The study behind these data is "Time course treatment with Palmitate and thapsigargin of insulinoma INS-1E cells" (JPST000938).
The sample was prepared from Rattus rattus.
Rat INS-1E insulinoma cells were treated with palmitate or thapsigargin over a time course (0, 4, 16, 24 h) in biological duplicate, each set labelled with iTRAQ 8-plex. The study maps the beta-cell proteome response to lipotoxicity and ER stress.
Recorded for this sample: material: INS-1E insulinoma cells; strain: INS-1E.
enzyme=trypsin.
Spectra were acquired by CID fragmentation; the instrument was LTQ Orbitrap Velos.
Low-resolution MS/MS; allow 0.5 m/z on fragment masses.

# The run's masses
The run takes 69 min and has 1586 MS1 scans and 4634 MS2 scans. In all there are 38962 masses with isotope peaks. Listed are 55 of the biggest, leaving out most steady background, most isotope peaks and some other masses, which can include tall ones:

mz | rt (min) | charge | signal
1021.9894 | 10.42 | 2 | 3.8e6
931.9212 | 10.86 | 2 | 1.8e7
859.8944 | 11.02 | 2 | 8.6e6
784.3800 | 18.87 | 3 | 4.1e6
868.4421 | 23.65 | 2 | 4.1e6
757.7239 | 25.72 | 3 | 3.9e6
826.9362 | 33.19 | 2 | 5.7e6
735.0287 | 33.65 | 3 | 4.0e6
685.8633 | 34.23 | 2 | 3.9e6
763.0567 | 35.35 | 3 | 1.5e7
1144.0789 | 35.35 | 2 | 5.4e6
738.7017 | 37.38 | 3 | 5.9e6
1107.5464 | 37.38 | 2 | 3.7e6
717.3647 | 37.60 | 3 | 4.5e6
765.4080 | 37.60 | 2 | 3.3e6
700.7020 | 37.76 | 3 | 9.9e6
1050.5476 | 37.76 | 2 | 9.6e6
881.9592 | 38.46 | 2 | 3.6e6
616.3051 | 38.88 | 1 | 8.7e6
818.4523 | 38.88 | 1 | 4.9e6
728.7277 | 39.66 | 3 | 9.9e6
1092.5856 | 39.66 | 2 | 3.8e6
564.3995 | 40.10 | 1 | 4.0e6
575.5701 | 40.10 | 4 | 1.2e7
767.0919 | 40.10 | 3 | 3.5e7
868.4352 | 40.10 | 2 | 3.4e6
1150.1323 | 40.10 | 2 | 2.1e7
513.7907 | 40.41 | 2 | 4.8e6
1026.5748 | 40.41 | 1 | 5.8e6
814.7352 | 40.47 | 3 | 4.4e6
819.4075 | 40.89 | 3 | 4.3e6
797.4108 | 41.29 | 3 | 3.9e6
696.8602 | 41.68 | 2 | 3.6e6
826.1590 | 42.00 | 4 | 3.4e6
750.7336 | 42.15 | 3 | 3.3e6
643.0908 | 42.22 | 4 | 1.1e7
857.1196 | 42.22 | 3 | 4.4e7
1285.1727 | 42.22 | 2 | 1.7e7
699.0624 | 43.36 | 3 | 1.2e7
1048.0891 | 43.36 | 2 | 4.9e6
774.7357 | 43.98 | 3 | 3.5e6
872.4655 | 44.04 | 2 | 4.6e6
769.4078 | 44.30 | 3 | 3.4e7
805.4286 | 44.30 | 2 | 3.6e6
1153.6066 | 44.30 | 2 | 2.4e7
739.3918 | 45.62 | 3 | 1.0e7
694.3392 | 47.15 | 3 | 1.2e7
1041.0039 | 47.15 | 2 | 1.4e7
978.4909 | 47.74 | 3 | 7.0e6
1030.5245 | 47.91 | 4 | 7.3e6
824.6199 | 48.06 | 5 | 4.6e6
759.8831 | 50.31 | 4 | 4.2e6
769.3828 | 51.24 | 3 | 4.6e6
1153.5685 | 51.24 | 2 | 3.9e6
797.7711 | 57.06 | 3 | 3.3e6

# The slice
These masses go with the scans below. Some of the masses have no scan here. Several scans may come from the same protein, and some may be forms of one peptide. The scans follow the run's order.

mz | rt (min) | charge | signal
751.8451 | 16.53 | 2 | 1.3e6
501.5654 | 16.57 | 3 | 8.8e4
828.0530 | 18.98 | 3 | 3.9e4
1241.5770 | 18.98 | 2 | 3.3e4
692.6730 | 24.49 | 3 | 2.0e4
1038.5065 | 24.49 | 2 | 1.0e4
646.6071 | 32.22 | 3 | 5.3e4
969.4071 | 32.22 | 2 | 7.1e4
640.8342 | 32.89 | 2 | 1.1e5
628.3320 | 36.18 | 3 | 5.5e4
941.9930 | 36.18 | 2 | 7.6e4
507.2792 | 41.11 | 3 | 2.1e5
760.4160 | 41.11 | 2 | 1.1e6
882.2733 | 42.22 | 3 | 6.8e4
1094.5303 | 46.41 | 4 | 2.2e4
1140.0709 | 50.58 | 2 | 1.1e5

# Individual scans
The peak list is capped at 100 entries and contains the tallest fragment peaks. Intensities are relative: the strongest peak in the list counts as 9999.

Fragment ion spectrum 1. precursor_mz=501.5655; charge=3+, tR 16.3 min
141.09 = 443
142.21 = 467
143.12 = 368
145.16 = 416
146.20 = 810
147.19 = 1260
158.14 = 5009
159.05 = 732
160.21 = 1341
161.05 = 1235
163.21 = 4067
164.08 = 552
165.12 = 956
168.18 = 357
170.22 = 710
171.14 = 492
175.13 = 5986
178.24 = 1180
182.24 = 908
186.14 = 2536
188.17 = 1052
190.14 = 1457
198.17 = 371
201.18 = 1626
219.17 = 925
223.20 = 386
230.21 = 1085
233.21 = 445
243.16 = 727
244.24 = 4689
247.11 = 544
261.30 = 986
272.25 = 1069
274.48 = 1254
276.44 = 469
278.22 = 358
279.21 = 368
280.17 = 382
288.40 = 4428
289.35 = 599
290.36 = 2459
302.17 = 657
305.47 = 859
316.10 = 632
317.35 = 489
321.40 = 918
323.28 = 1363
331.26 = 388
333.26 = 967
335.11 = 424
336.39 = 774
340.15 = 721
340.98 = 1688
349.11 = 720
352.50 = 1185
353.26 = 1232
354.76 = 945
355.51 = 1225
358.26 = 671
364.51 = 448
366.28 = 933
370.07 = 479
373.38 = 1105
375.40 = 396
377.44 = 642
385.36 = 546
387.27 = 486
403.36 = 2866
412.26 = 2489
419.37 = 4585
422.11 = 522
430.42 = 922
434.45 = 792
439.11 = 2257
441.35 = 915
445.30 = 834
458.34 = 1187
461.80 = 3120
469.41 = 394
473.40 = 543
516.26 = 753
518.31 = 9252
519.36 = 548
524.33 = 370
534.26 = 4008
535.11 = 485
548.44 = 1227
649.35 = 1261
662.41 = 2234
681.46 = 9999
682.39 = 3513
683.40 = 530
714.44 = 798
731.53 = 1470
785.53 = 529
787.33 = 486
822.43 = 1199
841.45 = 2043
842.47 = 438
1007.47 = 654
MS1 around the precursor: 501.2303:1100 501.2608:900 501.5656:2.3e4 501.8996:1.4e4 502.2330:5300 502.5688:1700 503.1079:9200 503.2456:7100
Peak annotations:
  175.13 y1
  288.40 y2
  403.36 y3
  518.31 y4
  681.46 y5
  841.45 y6
  419.37 b1
  662.41 b3
  822.43 b4
  158.14 y1-NH3
  385.36 y3-H2O
  519.36 y4 13C
  682.39 y5 13C
  842.47 y6 13C
Rank 1: (itraq8)-NDQC(cam)YDDIR
Match probability: 99%
Protein: Coronin (Coro1c, A6J220, Rattus norvegicus)

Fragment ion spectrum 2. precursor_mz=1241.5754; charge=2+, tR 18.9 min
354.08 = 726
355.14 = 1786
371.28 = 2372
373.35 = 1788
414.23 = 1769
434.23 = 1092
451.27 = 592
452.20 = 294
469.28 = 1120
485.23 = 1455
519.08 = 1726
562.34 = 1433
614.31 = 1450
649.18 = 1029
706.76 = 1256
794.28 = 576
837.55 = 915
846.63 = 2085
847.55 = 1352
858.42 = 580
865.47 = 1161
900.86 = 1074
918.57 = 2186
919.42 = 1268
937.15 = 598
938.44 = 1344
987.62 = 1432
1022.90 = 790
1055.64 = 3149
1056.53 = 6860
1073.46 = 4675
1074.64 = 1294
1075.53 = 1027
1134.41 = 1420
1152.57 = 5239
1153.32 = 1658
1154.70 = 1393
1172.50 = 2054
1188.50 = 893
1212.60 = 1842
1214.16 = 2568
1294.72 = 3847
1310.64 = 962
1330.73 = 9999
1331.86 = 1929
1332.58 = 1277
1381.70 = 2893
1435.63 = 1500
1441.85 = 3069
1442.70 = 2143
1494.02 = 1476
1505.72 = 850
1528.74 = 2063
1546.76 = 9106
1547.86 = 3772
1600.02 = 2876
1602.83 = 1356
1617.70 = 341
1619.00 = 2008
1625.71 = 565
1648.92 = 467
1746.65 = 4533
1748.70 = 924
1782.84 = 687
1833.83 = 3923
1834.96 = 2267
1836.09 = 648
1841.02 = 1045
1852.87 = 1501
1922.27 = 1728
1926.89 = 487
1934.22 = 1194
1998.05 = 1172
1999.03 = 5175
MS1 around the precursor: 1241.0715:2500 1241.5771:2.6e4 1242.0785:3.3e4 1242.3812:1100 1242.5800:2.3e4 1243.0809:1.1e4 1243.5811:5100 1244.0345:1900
Peak annotations:
  371.28 y3
  485.23 y4
  614.31 y5
  1073.46 y9
  1172.50 y10
  1330.73 y12
  1546.76 y14
  1617.70 y15
  1746.65 y16
  1833.83 y17
  434.23 b1
  562.34 b2
  865.47 b5
  1152.57 b8
  1310.64 b10
  1625.71 b13
  1998.05 b16
  1056.53 y9-NH3
  1212.60 y11-NH3
  1528.74 y14-H2O
  918.57 b6-H2O
  1134.41 b8-H2O
  837.55 a5
  1381.70 a11
  1074.64 y9 13C
  1331.86 y12 13C
  1547.86 y14 13C
  1834.96 y17 13C
Rank 1: (itraq8)-EQSSEASETGVSENEENPVR
Match probability: 99%
Protein: Sister chromatid cohesion protein PDS5 homolog A (Pds5a, A4L9P7, Rattus norvegicus)

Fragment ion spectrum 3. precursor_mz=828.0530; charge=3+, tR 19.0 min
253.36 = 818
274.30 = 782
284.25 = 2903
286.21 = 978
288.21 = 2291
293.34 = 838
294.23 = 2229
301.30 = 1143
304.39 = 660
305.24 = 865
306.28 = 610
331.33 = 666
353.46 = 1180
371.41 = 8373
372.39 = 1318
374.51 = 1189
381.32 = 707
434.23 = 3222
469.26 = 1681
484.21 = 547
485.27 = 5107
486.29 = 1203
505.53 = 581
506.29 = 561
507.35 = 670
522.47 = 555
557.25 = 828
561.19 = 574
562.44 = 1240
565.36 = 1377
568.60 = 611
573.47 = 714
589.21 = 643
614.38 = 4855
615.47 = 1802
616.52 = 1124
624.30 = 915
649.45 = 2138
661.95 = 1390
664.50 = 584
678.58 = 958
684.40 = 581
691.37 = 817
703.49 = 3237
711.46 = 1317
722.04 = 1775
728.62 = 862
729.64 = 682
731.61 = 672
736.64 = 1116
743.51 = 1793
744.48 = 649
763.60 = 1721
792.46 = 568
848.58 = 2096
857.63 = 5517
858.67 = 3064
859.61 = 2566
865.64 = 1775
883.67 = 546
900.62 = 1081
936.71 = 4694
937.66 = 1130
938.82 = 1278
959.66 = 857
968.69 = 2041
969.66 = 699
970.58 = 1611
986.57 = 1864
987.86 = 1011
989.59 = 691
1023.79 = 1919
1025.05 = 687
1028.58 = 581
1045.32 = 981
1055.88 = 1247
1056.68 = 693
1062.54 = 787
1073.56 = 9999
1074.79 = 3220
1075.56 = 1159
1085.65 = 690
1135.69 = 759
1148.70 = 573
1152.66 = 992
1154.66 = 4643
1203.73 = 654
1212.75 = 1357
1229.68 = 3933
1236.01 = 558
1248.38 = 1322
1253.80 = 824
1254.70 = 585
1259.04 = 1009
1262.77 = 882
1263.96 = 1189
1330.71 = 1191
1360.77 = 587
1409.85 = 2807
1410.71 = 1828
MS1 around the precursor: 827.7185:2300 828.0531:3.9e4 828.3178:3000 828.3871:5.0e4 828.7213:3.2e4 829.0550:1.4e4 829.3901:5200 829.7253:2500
Same neutral mass as scan 2, in a different charge state and at about the same time. The peaks in common include scan 2's b1, b2, b8, y3, y4, y5, y9 and y12.
Peak annotations:
  274.30 y2
  371.41 y3
  485.27 y4
  614.38 y5
  743.51 y6
  857.63 y7
  986.57 y8
  1073.56 y9
  1229.68 y11
  1330.71 y12
  1025.05 y19++
  434.23 b1
  562.44 b2
  649.45 b3
  736.64 b4
  936.71 b6
  1023.79 b7
  1152.66 b8
  1253.80 b9
  1409.85 b11
  1154.66 b19++
  848.58 b5-NH3
  1135.69 b8-NH3
  372.39 y3 13C
  486.29 y4 13C
  744.48 y6 13C
  858.67 y7 13C
  937.66 b6 13C
  1254.70 b9 13C
  1410.71 b11 13C
Rank 1: (itraq8)-EQSSEASETGVSENEENPVR
Match probability: 99%
Protein: Sister chromatid cohesion protein PDS5 homolog A (Pds5a, A4L9P7, Rattus norvegicus)

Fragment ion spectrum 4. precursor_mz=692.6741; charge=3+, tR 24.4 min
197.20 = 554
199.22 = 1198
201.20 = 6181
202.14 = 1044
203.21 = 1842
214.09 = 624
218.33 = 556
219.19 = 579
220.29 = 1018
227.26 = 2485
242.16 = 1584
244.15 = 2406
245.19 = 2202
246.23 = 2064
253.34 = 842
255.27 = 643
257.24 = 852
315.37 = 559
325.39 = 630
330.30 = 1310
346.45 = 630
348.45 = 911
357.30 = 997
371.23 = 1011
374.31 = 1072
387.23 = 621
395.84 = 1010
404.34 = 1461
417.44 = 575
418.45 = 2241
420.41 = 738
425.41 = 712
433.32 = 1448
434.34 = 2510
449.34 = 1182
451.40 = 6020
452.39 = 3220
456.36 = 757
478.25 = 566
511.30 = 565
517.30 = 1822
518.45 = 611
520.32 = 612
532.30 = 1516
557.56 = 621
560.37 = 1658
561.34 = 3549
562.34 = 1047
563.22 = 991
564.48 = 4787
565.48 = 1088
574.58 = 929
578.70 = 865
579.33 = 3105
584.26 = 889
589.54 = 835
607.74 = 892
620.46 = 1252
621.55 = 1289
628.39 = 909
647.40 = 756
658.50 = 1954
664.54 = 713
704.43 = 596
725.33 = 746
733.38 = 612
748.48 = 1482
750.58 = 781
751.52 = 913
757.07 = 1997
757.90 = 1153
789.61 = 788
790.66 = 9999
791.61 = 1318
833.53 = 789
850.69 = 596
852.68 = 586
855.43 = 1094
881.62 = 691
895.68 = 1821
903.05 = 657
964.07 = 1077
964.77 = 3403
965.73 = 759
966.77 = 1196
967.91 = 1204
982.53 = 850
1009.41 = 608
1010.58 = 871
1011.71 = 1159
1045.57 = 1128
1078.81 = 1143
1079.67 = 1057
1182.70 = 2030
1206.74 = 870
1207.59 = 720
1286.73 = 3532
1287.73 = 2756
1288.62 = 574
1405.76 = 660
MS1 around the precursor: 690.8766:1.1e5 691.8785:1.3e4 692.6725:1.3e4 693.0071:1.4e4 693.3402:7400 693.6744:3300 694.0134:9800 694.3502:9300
Peak annotations:
  451.40 y1
  564.48 y2
  790.66 y4
  395.84 y4++
  433.32 b1
  748.48 b4
  895.68 b5
  1010.58 b6
  579.33 b7++
  1286.73 b8
  757.07 b10++
  434.34 y1-NH3
  565.48 y2 13C
  791.61 y4 13C
  1287.73 b8 13C
Rank 1: (itraq8)-QEDAM(ox)DM(ox)EPEIK(itraq8)
Match probability: 99%
Protein: Constitutive coactivator of peroxisome proliferator-activated receptor gamma (Fam120b, A0A0G2K8J8, Rattus norvegicus)

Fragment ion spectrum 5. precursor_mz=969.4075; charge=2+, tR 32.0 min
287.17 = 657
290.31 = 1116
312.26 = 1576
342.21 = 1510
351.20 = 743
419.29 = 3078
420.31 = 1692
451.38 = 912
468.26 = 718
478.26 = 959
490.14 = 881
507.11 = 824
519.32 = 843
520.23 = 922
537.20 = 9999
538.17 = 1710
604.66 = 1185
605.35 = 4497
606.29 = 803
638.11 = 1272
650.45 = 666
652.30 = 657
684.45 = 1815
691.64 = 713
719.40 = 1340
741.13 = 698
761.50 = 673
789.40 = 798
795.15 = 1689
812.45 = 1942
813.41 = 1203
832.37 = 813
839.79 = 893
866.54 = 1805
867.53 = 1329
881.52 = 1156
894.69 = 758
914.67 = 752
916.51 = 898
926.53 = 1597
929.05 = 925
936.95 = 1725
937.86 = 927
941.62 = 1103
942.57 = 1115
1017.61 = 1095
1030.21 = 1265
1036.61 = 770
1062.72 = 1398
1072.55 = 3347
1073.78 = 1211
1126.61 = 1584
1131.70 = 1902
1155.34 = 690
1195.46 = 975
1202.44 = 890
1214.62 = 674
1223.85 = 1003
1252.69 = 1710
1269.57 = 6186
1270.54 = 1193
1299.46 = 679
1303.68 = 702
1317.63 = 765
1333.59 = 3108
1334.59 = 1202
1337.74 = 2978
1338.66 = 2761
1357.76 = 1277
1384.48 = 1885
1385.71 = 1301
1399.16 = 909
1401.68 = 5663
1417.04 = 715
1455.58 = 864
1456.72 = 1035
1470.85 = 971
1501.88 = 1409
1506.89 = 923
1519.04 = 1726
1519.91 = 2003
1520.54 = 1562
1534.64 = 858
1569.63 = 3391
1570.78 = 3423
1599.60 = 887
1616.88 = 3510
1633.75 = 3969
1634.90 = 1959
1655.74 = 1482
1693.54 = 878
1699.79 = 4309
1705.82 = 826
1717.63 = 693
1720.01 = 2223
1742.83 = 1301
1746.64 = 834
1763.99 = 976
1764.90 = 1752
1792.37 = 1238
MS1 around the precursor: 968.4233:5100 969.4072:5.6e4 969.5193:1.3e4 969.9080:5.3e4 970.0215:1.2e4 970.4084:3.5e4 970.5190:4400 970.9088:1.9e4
Peak annotations:
  290.31 y2
  537.20 y4
  652.30 y5
  812.45 y6
  1072.55 y8
  1333.59 y10
  419.29 b1
  605.35 b3
  719.40 b4
  866.54 b5
  1126.61 b7
  1401.68 b9
  519.32 y4-H2O
  520.23 y4-NH3
  691.64 a4
  538.17 y4 13C
  606.29 b3 13C
  813.41 y6 13C
  1334.59 y10 13C
Rank 1: (itraq8)-NADNM(ox)LFC(cam)DSC(cam)DR
Match probability: 99%
Protein: Histone acetyltransferase KAT6A (Kat6a, Q5TKR9, Rattus norvegicus)

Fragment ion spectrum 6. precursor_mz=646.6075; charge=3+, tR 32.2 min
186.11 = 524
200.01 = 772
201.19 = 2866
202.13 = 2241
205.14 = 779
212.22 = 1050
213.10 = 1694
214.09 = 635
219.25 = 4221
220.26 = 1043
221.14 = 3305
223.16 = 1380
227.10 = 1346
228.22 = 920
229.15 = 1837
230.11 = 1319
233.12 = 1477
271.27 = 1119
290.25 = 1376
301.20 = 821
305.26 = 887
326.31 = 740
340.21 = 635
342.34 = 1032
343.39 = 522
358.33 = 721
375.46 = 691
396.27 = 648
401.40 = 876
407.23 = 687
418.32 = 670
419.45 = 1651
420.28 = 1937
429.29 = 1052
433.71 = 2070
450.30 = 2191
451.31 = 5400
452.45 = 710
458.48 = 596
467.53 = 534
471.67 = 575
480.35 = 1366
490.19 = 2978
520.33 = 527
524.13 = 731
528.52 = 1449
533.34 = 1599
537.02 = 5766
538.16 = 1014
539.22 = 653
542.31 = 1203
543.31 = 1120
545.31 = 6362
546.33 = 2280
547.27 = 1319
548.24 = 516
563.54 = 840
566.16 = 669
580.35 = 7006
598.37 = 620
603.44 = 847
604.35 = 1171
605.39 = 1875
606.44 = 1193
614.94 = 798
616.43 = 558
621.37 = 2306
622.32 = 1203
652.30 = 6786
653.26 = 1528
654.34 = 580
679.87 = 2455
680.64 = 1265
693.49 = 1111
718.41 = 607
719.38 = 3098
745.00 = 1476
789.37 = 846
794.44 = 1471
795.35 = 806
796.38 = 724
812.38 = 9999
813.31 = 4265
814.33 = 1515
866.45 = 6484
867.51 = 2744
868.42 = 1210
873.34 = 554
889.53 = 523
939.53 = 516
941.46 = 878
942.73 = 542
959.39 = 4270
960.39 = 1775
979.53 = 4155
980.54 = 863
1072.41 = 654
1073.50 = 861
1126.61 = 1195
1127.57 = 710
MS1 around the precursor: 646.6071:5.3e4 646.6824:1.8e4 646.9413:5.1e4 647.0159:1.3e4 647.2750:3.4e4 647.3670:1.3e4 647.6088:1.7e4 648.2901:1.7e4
Same neutral mass as scan 5, at another charge and at about the same time. The peaks in common include scan 5's b3, b4, b5, b7, y2, y5, y6 and y8.
Peak annotations:
  290.25 y2
  450.30 y3
  652.30 y5
  812.38 y6
  959.39 y7
  480.35 y7++
  1072.41 y8
  537.02 y8++
  419.45 b1
  605.39 b3
  719.38 b4
  866.45 b5
  979.53 b6
  1126.61 b7
  745.00 b10++
  520.33 y4-NH3
  653.26 y5 13C
  813.31 y6 13C
  867.51 b5 13C
  960.39 y7 13C
  980.54 b6 13C
  1127.57 b7 13C
Rank 1: (itraq8)-NADNM(ox)LFC(cam)DSC(cam)DR
Match probability: 99%
Protein: Histone acetyltransferase KAT6A (Kat6a, Q5TKR9, Rattus norvegicus)

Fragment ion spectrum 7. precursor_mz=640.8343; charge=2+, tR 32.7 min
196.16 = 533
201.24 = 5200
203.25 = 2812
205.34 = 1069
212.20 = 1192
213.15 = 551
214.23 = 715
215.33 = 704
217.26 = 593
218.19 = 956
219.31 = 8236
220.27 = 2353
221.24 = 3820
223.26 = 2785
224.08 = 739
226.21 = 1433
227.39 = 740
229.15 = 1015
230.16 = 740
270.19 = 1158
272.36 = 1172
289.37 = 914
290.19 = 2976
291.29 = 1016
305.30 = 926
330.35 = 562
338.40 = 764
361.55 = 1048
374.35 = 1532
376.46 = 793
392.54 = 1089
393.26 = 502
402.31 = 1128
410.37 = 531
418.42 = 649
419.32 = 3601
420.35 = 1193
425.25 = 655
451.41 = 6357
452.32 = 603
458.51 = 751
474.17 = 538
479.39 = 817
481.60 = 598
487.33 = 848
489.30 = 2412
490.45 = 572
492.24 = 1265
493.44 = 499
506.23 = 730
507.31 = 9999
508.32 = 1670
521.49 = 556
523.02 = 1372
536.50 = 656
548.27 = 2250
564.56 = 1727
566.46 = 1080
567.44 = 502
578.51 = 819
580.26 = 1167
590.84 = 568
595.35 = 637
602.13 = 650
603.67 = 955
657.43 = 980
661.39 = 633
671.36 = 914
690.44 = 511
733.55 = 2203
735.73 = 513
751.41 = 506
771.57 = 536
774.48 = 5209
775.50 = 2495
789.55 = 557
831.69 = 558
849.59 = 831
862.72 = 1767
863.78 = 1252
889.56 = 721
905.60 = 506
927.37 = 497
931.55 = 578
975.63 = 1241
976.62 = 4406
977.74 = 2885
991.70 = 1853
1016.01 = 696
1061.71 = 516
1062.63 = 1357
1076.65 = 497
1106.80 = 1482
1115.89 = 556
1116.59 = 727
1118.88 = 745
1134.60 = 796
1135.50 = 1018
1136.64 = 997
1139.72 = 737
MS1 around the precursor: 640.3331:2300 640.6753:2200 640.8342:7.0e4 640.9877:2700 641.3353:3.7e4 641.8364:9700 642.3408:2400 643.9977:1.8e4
Peak annotations:
  290.19 y2
  419.32 y3
  548.27 y4
  661.39 y5
  774.48 y6
  889.56 y7
  392.54 b1
  507.31 b2
  733.55 b4
  862.72 b5
  991.70 b6
  1106.80 b7
  402.31 y3-NH3
  489.30 b2-H2O
  479.39 a2
  420.35 y3 13C
  490.45 b2-H2O 13C
  508.32 b2 13C
  775.50 y6 13C
  863.78 b5 13C
Rank 1: (itraq8)-SDLLEEDR
Match probability: 99%
Protein: RAB24, member RAS oncogene family (Rab24, A0A096MKB0, Rattus norvegicus)

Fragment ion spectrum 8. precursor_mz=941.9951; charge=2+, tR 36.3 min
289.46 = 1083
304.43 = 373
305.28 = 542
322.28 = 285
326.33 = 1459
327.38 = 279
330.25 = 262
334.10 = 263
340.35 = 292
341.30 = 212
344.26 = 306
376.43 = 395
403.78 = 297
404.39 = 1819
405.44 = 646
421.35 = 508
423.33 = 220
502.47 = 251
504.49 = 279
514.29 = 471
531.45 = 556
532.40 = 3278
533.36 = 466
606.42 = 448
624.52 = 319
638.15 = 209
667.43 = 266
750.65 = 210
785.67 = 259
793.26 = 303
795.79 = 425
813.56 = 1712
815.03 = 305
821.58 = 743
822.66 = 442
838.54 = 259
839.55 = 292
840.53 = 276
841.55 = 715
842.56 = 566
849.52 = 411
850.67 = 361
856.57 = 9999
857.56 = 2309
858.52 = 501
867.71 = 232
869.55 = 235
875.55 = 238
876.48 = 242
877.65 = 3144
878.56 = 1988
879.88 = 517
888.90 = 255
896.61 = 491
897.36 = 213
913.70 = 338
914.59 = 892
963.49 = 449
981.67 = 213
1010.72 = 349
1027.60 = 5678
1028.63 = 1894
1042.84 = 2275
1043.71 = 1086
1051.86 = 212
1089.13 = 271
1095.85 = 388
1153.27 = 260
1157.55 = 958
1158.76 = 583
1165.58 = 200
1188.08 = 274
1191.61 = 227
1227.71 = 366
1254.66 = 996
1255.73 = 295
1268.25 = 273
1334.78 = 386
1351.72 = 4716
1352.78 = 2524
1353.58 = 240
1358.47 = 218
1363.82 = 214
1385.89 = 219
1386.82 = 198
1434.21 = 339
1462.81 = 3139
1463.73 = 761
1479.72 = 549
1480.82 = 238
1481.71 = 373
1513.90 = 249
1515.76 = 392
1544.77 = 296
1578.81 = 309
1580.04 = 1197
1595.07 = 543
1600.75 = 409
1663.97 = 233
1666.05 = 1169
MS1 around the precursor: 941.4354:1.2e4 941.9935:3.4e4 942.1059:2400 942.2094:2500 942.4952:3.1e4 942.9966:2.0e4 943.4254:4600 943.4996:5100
Peak annotations:
  531.45 y4
  856.57 y7
  1157.55 y10
  1254.66 y11
  1351.72 y12
  1479.72 y13
  404.39 b1
  532.40 b2
  841.55 b5
  1027.60 b7
  1352.78 b10
  838.54 y7-H2O
  839.55 y7-NH3
  1462.81 y13-NH3
  376.43 a1
  504.49 a2
  813.56 a5
  405.44 b1 13C
  533.36 b2 13C
  857.56 y7 13C
  1028.63 b7 13C
  1255.73 y11 13C
  1353.58 b10 13C
  1463.73 y13-NH3 13C
  1480.82 y13 13C
Rank 1: (itraq8)-VQPPDADPVEIENR
Match probability: 99%
Protein: DNA-directed RNA polymerase III subunit RPC6 (Polr3f, A6K758, Rattus norvegicus)

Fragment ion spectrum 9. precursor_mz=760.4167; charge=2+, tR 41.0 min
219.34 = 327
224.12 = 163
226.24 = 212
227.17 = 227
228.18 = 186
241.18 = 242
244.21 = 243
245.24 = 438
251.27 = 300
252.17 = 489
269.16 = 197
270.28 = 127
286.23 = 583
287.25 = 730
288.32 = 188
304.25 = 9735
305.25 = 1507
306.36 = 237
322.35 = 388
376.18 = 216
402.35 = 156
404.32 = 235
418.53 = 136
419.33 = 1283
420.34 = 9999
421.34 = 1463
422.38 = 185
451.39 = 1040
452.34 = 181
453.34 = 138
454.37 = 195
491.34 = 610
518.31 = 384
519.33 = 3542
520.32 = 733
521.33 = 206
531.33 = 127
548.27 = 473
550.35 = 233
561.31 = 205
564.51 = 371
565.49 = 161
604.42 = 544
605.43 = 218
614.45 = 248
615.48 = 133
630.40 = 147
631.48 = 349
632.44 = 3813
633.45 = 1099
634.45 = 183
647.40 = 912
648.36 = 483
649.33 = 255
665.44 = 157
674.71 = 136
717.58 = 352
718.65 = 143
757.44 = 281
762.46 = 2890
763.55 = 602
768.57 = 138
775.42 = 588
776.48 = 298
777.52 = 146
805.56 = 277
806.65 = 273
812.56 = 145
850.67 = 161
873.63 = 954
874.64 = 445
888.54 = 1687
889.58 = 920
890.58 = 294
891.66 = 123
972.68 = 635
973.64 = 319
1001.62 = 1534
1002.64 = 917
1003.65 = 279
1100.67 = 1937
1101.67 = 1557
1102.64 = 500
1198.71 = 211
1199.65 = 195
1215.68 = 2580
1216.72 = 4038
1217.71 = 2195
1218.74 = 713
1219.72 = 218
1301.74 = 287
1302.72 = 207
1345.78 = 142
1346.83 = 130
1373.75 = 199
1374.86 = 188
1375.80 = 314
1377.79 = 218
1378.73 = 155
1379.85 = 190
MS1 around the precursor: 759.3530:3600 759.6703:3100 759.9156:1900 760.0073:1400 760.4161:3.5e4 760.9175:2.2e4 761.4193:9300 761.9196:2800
Peak annotations:
  304.25 y2
  419.33 y3
  548.27 y4
  647.40 y5
  775.42 y6
  888.54 y7
  1001.62 y8
  1100.67 y9
  420.34 b1
  519.33 b2
  632.44 b3
  873.63 b5
  972.68 b6
  1216.72 b8
  1345.78 b9
  286.23 y2-H2O
  287.25 y2-NH3
  757.44 y6-H2O
  614.45 b3-H2O
  1198.71 b8-H2O
  491.34 a2
  604.42 a3
  717.58 a4
  421.34 b1 13C
  520.32 b2 13C
  615.48 b3-H2O 13C
  633.45 b3 13C
  648.36 y5 13C
  776.48 y6 13C
  874.64 b5 13C
  889.58 y7 13C
  973.64 b6 13C
  1002.64 y8 13C
  1217.71 b8 13C
  1346.83 b9 13C
Rank 1: (itraq8)-DVLLQVEDER
Match probability: 99%
Protein: Myosin-9 (Myh9, Q62812, Rattus norvegicus)

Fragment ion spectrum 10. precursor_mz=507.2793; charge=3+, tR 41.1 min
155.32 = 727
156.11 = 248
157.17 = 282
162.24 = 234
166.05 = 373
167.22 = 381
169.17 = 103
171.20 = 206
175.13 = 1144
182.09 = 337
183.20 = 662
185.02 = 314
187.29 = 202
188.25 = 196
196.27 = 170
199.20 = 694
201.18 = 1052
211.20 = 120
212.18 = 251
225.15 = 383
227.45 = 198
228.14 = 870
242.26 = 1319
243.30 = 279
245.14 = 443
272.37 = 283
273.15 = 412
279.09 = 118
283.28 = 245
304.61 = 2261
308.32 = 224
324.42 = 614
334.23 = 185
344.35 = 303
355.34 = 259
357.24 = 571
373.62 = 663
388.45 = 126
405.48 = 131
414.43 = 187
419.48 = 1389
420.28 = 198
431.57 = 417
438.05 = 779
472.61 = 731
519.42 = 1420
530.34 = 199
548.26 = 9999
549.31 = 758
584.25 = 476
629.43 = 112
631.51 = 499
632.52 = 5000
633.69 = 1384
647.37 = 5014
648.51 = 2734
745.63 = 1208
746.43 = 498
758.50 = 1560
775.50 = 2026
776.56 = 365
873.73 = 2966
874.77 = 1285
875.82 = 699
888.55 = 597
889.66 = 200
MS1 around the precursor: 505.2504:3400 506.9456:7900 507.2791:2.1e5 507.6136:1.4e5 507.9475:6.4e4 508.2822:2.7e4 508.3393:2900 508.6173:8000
Same neutral mass as scan 9, in a different charge state and at about the same time. Recurring here: that scan's b2, b3, b5, y3, y4, y5, y6 and y7.
Peak annotations:
  175.13 y1
  419.48 y3
  548.26 y4
  647.37 y5
  324.42 y5++
  775.50 y6
  888.55 y7
  519.42 b2
  632.52 b3
  745.63 b4
  873.73 b5
  758.50 y6-NH3
  549.31 y4 13C
  633.69 b3 13C
  648.51 y5 13C
  746.43 b4 13C
  776.56 y6 13C
  874.77 b5 13C
  889.66 y7 13C
Rank 1: (itraq8)-DVLLQVEDER
Match probability: 99%
Protein: Myosin-9 (Myh9, Q62812, Rattus norvegicus)

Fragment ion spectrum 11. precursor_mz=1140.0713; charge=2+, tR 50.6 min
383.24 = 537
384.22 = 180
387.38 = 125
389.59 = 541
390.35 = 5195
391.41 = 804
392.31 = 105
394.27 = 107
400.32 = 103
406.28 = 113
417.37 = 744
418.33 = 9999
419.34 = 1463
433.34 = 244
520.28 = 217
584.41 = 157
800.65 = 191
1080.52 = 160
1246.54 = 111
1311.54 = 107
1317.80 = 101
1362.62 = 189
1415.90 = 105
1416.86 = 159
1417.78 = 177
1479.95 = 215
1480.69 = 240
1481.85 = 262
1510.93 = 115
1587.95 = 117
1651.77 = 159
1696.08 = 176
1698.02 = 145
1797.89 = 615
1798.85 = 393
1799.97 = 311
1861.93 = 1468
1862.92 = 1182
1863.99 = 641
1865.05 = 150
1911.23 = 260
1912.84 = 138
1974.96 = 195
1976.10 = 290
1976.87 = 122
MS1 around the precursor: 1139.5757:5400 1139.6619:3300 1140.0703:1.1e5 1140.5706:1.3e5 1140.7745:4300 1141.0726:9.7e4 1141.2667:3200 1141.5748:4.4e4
Peak annotations:
  584.41 y4
  1479.95 y12
  1861.93 y16
  418.33 b1
  390.35 a1
  1481.85 a11
  419.34 b1 13C
  1862.92 y16 13C
Rank 1: (itraq8)-LPIGDVATQYFADRDM(ox)F
Match probability: 35%
Protein: T-complex protein 1 subunit eta (Cct7, A0A8I6AR12, Rattus norvegicus), if the peptide is right

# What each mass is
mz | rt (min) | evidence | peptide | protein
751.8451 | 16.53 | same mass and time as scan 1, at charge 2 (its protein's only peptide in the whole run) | (itraq8)-NDQC(cam)YDDIR | Coro1c (rests on one peptide)
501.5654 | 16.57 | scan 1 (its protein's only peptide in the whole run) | (itraq8)-NDQC(cam)YDDIR | Coro1c (rests on one peptide)
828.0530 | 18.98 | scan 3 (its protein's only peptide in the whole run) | (itraq8)-EQSSEASETGVSENEENPVR | Pds5a (rests on one peptide)
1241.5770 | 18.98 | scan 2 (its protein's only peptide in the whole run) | (itraq8)-EQSSEASETGVSENEENPVR | Pds5a (rests on one peptide)
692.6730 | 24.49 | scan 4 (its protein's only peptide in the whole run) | (itraq8)-QEDAM(ox)DM(ox)EPEIK(itraq8) | Fam120b (rests on one peptide)
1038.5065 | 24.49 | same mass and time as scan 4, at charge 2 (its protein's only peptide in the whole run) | (itraq8)-QEDAM(ox)DM(ox)EPEIK(itraq8) | Fam120b (rests on one peptide)
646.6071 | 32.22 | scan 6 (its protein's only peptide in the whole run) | (itraq8)-NADNM(ox)LFC(cam)DSC(cam)DR | Kat6a (rests on one peptide)
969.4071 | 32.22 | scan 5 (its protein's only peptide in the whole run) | (itraq8)-NADNM(ox)LFC(cam)DSC(cam)DR | Kat6a (rests on one peptide)
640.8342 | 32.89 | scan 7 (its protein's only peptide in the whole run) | (itraq8)-SDLLEEDR | Rab24 (rests on one peptide)
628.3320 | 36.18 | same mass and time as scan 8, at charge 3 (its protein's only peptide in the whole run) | (itraq8)-VQPPDADPVEIENR | Polr3f (rests on one peptide)
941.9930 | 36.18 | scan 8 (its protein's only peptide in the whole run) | (itraq8)-VQPPDADPVEIENR | Polr3f (rests on one peptide)
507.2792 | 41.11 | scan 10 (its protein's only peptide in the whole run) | (itraq8)-DVLLQVEDER | Myh9 (rests on one peptide)
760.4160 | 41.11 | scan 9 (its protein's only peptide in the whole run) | (itraq8)-DVLLQVEDER | Myh9 (rests on one peptide)
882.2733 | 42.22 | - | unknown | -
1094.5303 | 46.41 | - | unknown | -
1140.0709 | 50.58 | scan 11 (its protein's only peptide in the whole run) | (itraq8)-LPIGDVATQYFADRDM(ox)F (only a guess) | Cct7, if the peptide is right (rests on one peptide)